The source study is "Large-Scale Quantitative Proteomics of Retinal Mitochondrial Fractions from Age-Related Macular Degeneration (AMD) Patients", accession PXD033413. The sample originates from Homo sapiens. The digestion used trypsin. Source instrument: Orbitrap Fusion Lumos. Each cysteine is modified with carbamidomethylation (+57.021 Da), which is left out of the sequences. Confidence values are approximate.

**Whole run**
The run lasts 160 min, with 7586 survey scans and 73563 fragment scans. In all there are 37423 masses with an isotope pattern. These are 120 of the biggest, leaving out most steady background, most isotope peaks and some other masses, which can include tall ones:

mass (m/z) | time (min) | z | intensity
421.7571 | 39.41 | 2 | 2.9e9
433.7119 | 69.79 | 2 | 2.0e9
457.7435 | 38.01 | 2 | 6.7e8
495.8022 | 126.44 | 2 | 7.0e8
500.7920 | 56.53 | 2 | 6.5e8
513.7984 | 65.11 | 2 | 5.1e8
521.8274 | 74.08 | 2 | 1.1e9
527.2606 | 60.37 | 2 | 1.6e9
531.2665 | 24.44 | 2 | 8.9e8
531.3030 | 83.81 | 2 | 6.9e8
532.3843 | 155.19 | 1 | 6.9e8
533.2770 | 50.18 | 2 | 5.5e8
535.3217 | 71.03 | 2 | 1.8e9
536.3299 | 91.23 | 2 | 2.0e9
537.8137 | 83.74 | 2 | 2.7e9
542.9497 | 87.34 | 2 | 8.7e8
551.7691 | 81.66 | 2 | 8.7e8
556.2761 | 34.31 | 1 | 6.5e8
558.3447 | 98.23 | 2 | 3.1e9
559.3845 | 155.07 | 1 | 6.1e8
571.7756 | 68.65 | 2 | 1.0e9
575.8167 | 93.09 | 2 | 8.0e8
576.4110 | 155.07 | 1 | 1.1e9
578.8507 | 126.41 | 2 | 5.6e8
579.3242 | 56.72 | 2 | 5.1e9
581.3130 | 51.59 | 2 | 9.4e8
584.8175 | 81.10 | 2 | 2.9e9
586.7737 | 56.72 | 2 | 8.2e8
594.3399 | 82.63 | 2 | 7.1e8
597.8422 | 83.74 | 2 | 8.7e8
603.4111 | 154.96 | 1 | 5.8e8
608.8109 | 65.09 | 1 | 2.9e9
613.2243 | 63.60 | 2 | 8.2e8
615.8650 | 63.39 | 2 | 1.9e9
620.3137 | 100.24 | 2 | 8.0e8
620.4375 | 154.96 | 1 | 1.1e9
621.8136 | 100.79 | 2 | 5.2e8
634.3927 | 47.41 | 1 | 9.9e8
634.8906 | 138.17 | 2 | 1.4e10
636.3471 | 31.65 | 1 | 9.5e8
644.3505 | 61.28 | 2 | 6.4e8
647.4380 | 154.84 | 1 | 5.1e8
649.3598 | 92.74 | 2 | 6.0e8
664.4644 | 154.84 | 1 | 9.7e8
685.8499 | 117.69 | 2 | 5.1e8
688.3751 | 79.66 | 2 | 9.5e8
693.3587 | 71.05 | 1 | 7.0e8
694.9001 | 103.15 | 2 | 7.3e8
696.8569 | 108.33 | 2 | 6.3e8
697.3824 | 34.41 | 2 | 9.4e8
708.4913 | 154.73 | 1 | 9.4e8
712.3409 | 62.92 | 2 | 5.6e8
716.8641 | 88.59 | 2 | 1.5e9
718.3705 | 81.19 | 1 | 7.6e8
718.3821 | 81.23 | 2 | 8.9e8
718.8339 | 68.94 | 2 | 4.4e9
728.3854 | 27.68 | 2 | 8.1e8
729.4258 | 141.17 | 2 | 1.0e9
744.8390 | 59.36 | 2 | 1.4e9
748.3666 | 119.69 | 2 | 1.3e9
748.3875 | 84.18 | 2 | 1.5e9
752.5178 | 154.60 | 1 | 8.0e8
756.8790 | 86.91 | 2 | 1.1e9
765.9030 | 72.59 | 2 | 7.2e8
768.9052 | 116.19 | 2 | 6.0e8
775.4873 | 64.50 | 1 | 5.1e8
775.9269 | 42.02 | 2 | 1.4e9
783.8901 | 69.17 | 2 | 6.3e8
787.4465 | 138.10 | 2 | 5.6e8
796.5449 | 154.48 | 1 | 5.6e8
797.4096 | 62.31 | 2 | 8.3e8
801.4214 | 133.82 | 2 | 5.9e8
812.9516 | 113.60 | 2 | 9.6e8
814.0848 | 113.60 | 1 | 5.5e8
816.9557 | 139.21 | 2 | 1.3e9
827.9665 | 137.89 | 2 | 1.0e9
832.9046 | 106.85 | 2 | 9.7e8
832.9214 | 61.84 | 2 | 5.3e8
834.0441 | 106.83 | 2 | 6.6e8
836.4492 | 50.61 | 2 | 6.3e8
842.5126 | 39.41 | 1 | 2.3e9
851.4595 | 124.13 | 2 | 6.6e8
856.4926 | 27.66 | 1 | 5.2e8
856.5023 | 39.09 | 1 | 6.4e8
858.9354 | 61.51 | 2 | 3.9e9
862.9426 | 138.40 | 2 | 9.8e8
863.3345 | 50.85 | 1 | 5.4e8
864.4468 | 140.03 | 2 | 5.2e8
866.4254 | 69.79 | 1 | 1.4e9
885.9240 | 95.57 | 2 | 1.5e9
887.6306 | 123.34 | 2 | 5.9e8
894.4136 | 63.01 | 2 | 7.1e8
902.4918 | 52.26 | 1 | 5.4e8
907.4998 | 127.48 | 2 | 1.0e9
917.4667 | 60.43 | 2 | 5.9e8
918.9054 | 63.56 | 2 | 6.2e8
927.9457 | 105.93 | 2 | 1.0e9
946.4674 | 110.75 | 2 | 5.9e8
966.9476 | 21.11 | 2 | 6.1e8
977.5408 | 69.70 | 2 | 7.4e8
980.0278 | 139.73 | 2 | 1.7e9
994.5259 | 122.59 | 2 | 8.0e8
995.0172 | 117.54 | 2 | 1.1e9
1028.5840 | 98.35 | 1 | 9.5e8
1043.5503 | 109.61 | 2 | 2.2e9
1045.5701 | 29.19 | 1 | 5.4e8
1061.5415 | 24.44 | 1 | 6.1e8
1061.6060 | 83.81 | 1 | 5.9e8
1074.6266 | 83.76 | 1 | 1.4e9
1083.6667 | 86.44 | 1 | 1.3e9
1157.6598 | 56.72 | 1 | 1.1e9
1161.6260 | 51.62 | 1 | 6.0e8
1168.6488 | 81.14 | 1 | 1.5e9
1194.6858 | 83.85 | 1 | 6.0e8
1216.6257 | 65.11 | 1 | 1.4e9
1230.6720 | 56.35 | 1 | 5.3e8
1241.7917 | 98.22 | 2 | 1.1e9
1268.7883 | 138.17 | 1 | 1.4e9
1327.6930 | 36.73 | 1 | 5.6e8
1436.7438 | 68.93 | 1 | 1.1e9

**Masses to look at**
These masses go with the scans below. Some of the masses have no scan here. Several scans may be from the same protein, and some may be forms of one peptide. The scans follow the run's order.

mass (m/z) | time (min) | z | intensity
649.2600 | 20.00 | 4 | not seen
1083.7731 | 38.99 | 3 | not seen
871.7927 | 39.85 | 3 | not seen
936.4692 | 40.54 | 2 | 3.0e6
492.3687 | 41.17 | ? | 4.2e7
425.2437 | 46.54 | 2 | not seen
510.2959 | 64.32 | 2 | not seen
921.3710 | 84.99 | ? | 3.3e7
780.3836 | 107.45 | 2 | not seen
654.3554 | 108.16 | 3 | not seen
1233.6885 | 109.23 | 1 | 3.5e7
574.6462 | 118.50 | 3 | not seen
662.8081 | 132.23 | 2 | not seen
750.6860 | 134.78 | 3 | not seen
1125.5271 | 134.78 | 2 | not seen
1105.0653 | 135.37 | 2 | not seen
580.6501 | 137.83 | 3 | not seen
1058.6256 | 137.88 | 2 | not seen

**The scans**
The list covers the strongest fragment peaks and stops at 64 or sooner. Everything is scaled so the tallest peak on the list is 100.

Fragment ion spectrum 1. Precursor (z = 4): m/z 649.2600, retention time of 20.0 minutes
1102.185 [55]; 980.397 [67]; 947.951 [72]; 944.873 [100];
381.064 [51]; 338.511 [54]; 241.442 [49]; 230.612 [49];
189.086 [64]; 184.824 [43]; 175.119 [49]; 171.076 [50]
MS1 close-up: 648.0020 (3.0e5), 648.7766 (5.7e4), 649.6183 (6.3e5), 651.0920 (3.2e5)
Sequence: STETSEAGEEEEDHEGDSENKER
Est. probability: 60%
Alternatives: none of these (40%)
Fragment matches:
171.076,b2-H2O
175.119,y1
189.086,b2
944.873,y16^2
980.397,y17^2

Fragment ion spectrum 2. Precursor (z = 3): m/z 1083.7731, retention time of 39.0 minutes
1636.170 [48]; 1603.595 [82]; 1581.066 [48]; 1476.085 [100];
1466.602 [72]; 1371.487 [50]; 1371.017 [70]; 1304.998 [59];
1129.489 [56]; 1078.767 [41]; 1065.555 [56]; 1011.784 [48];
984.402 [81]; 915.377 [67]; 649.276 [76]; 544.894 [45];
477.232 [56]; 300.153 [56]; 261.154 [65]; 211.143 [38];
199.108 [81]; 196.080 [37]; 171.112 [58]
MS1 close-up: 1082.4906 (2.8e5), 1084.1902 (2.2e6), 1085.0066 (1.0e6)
Sequence: TPTPLMANDSTETSEAGEEEEDHEGDSENK
Est. probability: 90%
Fragment matches:
171.112,a2
199.108,b2
211.143,internal PL
261.154,y2
300.153,b3
477.232,y4
649.276,y6
915.377,y8
1304.998,y24^2
1466.602,y27-H2O^2
1603.595,y14

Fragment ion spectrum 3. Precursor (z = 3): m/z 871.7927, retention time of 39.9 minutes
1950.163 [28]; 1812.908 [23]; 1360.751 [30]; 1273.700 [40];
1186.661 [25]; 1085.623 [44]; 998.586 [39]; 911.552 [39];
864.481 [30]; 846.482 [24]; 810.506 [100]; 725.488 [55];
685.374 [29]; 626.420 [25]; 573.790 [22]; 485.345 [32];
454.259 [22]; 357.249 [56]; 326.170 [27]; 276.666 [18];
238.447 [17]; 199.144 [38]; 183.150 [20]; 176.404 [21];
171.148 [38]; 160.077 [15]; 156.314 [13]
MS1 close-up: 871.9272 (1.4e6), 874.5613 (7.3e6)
Sequence: VVASVHASISGSSASSTSSTPEVKPLK
Est. probability: 90%
Fragment matches:
171.148,a2
199.144,b2
326.170,internal PEV
357.249,y3
485.345,y4
810.506,y7
846.482,b9-H2O
864.481,b9
911.552,y8
998.586,y9
1085.623,y10
1186.661,y11
1273.700,y12
1360.751,y13

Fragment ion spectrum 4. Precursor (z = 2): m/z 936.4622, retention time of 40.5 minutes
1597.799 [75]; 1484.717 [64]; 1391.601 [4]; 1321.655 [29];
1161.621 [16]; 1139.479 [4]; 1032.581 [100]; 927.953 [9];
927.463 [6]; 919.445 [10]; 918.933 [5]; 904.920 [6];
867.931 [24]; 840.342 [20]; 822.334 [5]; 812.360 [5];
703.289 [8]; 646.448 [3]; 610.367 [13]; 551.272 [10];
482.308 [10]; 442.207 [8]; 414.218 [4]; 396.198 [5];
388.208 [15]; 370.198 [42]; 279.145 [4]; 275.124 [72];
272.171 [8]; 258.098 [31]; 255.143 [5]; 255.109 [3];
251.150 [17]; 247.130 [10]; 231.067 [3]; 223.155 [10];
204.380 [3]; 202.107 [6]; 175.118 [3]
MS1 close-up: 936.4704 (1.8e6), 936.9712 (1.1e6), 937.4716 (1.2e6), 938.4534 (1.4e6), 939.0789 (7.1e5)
Sequence: HHLYCEPPVEQPLPR
Est. probability: 99%
Fragment matches:
175.118,y1
223.155,internal HL-CO
247.130,a2
251.150,internal HL
255.143,y2-NH3
272.171,y2
275.124,b2
370.198,b3-H2O
388.208,b3
482.308,y4
551.272,b4
610.367,y5
822.334,b6-H2O
840.342,b6
867.931,y14^2
927.463,p-H2O^2
927.953,p-NH3^2
1032.581,y9
1161.621,y10
1321.655,y11
1484.717,y12
1597.799,y13

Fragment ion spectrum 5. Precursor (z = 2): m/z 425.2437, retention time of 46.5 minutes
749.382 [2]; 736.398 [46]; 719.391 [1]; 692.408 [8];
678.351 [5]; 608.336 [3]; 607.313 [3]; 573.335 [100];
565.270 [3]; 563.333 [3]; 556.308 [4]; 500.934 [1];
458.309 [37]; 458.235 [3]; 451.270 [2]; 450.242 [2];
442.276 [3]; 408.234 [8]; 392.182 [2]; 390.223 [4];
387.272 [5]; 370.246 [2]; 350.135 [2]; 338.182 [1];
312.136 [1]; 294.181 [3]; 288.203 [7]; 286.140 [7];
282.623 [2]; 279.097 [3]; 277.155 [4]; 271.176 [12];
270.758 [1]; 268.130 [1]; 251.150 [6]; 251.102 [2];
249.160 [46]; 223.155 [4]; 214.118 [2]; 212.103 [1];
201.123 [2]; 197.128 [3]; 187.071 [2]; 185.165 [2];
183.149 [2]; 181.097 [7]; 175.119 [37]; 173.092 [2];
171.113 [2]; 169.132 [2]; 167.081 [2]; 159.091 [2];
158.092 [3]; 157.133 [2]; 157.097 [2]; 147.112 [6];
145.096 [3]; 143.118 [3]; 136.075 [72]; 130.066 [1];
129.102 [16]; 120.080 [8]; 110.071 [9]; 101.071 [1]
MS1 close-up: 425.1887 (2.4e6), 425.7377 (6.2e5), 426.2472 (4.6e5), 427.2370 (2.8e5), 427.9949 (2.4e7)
Sequence: LYDAVLR
Est. probability: 99%
Fragment matches:
136.075,immonium Y
143.118,internal AV-CO
158.092,y1-NH3
171.113,internal AV
175.119,y1
187.071,internal DA
249.160,a2
251.102,internal YD-CO
271.176,y2-NH3
277.155,b2
279.097,internal YD
286.140,internal DAV
288.203,y2
350.135,internal YDA
370.246,y3-NH3
387.272,y3
392.182,b3
458.309,y4
556.308,y5-NH3
573.335,y5
736.398,y6

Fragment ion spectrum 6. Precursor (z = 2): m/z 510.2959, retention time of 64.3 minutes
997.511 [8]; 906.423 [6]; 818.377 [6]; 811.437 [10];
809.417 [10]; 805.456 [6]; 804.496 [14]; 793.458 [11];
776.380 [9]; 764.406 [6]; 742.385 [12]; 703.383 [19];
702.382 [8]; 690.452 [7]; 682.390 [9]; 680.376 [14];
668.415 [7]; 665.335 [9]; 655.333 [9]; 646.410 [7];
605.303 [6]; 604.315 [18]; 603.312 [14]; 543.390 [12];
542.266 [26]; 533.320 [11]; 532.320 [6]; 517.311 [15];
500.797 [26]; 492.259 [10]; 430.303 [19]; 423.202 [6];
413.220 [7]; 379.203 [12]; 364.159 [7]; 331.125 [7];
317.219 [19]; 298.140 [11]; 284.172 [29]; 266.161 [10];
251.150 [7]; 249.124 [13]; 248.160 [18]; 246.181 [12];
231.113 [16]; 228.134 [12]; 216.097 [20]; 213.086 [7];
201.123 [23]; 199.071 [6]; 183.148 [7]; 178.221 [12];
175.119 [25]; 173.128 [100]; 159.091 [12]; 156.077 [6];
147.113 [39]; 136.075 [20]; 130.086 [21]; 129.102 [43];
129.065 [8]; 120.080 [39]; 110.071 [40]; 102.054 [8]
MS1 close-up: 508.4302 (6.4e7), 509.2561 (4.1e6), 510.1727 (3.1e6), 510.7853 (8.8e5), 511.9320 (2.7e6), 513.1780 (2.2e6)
Sequence: TNNFIIAVK
Est. probability: 99%
Fragment matches:
120.080,immonium F
129.102,y1-H2O
130.086,y1-NH3
147.113,y1
199.071,b2-NH3
216.097,b2
246.181,y2
317.219,y3
430.303,y4
543.390,y5
690.452,y6
703.383,b6
804.496,y7

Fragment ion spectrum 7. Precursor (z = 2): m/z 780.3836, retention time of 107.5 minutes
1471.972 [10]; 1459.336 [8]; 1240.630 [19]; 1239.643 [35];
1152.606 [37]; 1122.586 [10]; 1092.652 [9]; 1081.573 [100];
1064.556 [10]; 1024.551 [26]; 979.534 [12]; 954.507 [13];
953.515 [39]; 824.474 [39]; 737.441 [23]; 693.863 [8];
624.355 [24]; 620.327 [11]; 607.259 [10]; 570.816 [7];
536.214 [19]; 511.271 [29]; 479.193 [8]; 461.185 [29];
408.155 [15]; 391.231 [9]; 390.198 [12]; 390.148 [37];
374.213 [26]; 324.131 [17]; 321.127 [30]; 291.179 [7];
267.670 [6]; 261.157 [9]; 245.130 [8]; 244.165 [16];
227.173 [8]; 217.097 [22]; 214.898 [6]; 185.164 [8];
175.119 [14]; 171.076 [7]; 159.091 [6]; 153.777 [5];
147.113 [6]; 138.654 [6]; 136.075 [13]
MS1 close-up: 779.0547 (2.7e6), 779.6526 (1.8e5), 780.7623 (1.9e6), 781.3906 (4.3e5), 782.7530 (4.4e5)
Sequence: [+42.0106]-MFSAGAESLLHQAR
Est. probability: 99%
Fragment matches:
175.119,y1
227.173,internal LL
321.127,b2
374.213,y3
390.148,b3-H2O
408.155,b3
461.185,b4-H2O
479.193,b4
511.271,y4
536.214,b5
607.259,b6
620.327,y12^2
624.355,y5
693.863,y13^2
737.441,y6
824.474,y7
953.515,y8
1024.551,y9
1064.556,y10-NH3
1081.573,y10
1152.606,y11
1239.643,y12

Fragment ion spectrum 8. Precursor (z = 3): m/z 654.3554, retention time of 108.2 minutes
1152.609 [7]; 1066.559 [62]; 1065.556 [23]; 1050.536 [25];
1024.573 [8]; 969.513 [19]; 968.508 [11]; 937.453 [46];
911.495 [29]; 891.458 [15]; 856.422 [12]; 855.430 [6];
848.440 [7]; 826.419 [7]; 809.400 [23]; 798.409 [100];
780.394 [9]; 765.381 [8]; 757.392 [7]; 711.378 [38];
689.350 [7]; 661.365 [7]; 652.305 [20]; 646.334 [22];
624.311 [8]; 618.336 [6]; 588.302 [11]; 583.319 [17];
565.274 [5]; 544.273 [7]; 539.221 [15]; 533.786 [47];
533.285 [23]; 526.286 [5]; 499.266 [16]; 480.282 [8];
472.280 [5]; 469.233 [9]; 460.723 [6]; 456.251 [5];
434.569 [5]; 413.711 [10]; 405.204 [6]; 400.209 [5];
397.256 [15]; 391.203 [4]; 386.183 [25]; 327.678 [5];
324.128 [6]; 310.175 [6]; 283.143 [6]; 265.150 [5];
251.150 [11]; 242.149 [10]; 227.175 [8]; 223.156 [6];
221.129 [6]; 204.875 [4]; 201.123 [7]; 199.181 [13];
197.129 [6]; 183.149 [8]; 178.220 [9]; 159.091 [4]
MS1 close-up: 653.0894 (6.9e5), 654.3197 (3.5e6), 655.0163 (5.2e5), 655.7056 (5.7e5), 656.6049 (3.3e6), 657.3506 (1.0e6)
Sequence: unknown

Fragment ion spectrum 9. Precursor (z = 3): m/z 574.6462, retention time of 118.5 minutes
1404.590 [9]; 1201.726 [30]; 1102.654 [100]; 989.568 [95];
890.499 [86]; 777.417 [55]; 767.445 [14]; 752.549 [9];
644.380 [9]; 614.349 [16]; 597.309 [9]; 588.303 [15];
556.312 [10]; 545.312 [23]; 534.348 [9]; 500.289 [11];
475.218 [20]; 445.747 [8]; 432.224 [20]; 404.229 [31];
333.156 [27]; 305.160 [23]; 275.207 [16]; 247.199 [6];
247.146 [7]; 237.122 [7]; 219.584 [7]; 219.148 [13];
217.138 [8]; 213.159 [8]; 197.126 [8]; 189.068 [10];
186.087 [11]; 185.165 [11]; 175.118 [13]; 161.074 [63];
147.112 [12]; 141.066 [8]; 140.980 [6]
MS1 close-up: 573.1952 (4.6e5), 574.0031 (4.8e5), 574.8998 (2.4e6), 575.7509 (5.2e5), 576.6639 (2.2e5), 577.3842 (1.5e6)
Sequence: GMGGAFVLVLYD[-18.0106]EIKK
Est. probability: 40%
Alternatives: GMGGAFVLVLYD[-18.0106]ELKK (40%); none of these (20%)
Mass alone cannot separate the I and L versions.
Fragment matches (first sequence):
147.112,y1
161.074,a2
185.165,internal VL-CO
186.087,internal GGA
189.068,b2
213.159,internal VL
219.148,internal FV-CO
247.146,internal FV
275.207,y2
333.156,internal GGAF
445.747,y7^2
614.349,y5
767.445,y14^2
777.417,y6
890.499,y7
989.568,y8
1102.654,y9
1201.726,y10

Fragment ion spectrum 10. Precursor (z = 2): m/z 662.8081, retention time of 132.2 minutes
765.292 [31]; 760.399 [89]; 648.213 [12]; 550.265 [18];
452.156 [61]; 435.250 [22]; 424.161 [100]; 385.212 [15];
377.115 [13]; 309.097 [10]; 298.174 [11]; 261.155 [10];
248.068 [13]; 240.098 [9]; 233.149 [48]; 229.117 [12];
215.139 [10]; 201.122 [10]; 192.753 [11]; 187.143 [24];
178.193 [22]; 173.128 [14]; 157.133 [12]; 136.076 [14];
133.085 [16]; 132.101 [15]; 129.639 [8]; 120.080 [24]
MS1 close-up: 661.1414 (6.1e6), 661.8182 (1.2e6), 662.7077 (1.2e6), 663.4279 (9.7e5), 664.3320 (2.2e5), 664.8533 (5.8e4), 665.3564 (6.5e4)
Sequence: SCEMTGVLDVTL
Est. probability: 90%
Fragment matches:
132.101,y1
215.139,y2-H2O
233.149,y2
248.068,b2
377.115,b3
648.213,b6-H2O
765.292,b7

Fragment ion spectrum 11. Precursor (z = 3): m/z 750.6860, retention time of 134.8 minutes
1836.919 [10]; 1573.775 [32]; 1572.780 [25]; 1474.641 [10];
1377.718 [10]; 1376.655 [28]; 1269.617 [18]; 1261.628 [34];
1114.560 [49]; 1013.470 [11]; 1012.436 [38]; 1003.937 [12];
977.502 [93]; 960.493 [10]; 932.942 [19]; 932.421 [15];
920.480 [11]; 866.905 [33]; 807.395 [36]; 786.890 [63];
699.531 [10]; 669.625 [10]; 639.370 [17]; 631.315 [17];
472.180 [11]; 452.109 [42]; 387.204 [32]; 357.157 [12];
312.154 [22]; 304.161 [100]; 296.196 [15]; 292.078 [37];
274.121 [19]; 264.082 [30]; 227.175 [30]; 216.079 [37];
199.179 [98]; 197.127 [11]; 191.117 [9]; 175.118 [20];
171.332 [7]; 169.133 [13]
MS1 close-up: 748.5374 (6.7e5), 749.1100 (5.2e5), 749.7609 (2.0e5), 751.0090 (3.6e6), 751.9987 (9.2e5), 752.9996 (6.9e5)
Sequence: LLCMCPVDFHGIFQLDER
Est. probability: 99%
Fragment matches:
169.133,internal PV-CO
175.118,y1
197.127,internal PV
199.179,a2
227.175,b2
264.082,internal CM-CO
274.121,internal LC
292.078,internal CM
304.161,y2
312.154,internal PVD
357.157,internal CPV
387.204,b3
452.109,internal CMC
631.315,y10^2
786.890,y13^2
807.395,y6
866.905,y14^2
920.480,y7
932.421,y15^2
977.502,y8
1003.937,y16-NH3^2
1012.436,y16^2
1114.560,y9
1261.628,y10
1376.655,y11
1572.780,y13
1573.775,y13+i

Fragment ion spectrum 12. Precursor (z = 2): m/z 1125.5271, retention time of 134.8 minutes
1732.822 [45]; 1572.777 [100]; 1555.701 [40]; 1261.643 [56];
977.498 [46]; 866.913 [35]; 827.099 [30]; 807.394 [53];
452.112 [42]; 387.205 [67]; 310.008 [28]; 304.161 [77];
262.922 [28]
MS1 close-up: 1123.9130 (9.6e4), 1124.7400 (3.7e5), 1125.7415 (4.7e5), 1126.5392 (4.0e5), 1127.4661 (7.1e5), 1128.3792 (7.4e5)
The same neutral mass as scan 11, at another charge and at about the same time. Recurring here: scan 11's b3, y2, y6, y8, y10, y13 and y14^2.
Sequence: LLCMCPVDFHGIFQLDER
Est. probability: 90%
Fragment matches:
304.161,y2
387.205,b3
452.112,internal CMC
807.394,y6
866.913,y14^2
977.498,y8
1261.643,y10
1572.777,y13
1732.822,y14

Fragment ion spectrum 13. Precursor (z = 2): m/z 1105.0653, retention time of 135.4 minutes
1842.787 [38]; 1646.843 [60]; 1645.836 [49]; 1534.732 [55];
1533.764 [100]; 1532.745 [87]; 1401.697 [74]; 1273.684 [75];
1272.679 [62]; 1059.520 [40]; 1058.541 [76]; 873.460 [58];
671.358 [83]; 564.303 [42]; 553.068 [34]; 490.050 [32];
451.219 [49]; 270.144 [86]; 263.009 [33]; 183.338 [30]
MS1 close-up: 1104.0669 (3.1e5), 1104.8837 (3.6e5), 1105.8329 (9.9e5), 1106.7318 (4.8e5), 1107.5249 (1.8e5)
Sequence: SSLYLLMETLNATTPHYVR
Est. probability: 90%
Fragment matches:
270.144,b3-H2O
451.219,b4
564.303,b5
671.358,y5
873.460,y7
1058.541,y9
1272.679,y11
1273.684,y11+i
1401.697,y12
1532.745,y13
1645.836,y14
1646.843,y14+i

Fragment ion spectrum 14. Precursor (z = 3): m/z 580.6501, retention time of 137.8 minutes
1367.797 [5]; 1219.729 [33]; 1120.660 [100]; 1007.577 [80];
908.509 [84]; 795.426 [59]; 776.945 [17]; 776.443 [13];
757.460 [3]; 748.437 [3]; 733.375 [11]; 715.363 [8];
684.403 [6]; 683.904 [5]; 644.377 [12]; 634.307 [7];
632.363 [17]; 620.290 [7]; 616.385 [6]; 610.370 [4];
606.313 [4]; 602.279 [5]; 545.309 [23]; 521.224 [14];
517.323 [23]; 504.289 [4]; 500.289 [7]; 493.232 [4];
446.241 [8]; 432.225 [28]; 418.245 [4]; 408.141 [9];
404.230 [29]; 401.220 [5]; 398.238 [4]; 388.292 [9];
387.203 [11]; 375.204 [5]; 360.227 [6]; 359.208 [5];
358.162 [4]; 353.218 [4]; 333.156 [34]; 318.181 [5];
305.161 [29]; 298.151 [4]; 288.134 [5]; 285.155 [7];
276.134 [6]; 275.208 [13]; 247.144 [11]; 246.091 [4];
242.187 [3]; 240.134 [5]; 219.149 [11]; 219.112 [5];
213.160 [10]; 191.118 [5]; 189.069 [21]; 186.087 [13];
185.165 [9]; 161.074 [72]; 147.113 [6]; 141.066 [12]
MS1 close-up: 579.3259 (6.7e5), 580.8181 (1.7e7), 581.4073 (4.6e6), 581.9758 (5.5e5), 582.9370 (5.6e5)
Sequence: GMGGAFVLVLYDEIKK
Est. probability: 50%
Alternatives: GMGGAFVLVLYDELKK (50%)
Mass alone cannot separate the I and L versions.
Fragment matches (first sequence):
147.113,y1
161.074,a2
185.165,internal VL-CO
186.087,internal GGA
189.069,b2
191.118,internal AF-CO
213.160,internal VL
219.112,internal AF
219.149,internal FV-CO
242.187,internal IK
246.091,b3
247.144,internal FV
275.208,y2
276.134,internal GAF
318.181,internal AFV
333.156,internal GGAF
358.162,internal DEI
360.227,internal FVL
375.204,internal GAFV
388.292,y3
408.141,internal YDE
446.241,y7-NH3^2
504.289,y8^2
521.224,internal LYDE
602.279,b7-H2O
610.370,y10^2
620.290,b7
632.363,y5
683.904,y11^2
684.403,y11^2+i
715.363,b8-H2O
733.375,b8
776.443,y14^2
776.945,y14^2+i
795.426,y6
908.509,y7
1007.577,y8
1120.660,y9
1219.729,y10

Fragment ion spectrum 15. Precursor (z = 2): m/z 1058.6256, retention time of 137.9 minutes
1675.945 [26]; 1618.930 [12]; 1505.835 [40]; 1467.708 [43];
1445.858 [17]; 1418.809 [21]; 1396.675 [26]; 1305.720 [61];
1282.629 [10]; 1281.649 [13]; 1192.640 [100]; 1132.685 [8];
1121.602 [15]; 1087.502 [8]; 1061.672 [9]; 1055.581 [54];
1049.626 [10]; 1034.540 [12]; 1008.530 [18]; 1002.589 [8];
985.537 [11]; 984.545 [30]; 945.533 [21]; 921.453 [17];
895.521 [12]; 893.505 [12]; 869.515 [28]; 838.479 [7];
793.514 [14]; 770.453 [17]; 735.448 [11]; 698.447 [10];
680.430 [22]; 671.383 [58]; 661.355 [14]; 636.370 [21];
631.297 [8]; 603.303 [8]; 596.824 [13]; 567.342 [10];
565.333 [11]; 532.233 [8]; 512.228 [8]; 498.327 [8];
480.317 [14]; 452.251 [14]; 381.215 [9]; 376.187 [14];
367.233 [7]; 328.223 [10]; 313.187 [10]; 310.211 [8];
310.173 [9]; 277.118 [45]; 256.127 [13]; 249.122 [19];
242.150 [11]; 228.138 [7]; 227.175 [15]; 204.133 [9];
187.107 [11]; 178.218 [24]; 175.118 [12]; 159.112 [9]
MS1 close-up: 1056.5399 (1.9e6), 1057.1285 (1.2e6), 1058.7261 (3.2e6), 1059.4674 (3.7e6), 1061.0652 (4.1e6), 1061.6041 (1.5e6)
Sequence: LLTLGLSLLHADVVPNATIR
Est. probability: 99%
Fragment matches:
175.118,y1
227.175,b2
310.211,b3-H2O
328.223,b3
480.317,b5-H2O
498.327,b5
596.824,y11^2
671.383,y6
680.430,b7-H2O
698.447,b7
770.453,y7
793.514,b8-H2O
838.479,y16^2
869.515,y8
945.533,y18^2
984.545,y9
1049.626,p-H2O^2
1055.581,y10
1061.672,b10
1192.640,y11
1305.720,y12
1418.809,y13
1445.858,b14
1505.835,y14
1618.930,y15
1675.945,y16

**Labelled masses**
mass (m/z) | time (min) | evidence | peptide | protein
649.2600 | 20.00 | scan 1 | STETSEAGEEEEDHEGDSENKER (uncertain) | VAT1L, if the peptide is right
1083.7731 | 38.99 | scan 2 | TPTPLMANDSTETSEAGEEEEDHEGDSENK | VAT1L
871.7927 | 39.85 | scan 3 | VVASVHASISGSSASSTSSTPEVKPLK | AGFG1
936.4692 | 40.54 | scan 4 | HHLYCEPPVEQPLPR | PLXNB1
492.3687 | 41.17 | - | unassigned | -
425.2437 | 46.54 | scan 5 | LYDAVLR | NAXD
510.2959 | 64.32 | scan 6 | TNNFIIAVK | GGT7
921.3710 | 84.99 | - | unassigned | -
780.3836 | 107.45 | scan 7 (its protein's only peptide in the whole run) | [+42.0106]-MFSAGAESLLHQAR | AP5Z1 (rests on one peptide)
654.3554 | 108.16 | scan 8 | unassigned | -
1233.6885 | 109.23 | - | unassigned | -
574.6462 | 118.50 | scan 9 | GMGGAFVLVLYD[-18.0106]EIKK (I or L uncertain) | SLC25A5 (or a close relative)
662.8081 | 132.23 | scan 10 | SCEMTGVLDVTL | DHRSX
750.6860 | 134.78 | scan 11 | LLCMCPVDFHGIFQLDER | PI4KA
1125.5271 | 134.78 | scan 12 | LLCMCPVDFHGIFQLDER | PI4KA
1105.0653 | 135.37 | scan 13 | SSLYLLMETLNATTPHYVR | MYO5C
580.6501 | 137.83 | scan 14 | GMGGAFVLVLYDEIKK (I or L uncertain) | SLC25A5 (or a close relative)
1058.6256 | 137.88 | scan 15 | LLTLGLSLLHADVVPNATIR | PI4KA (or a close relative)

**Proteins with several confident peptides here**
- Scans 11, 12 and 15: 2 peptides of Phosphatidylinositol 4-kinase alpha (PI4KA, P42356). These scans cover residues 56-73 and 1352-1371 of its 2102 residues. 1 of the peptides could also come from a close relative.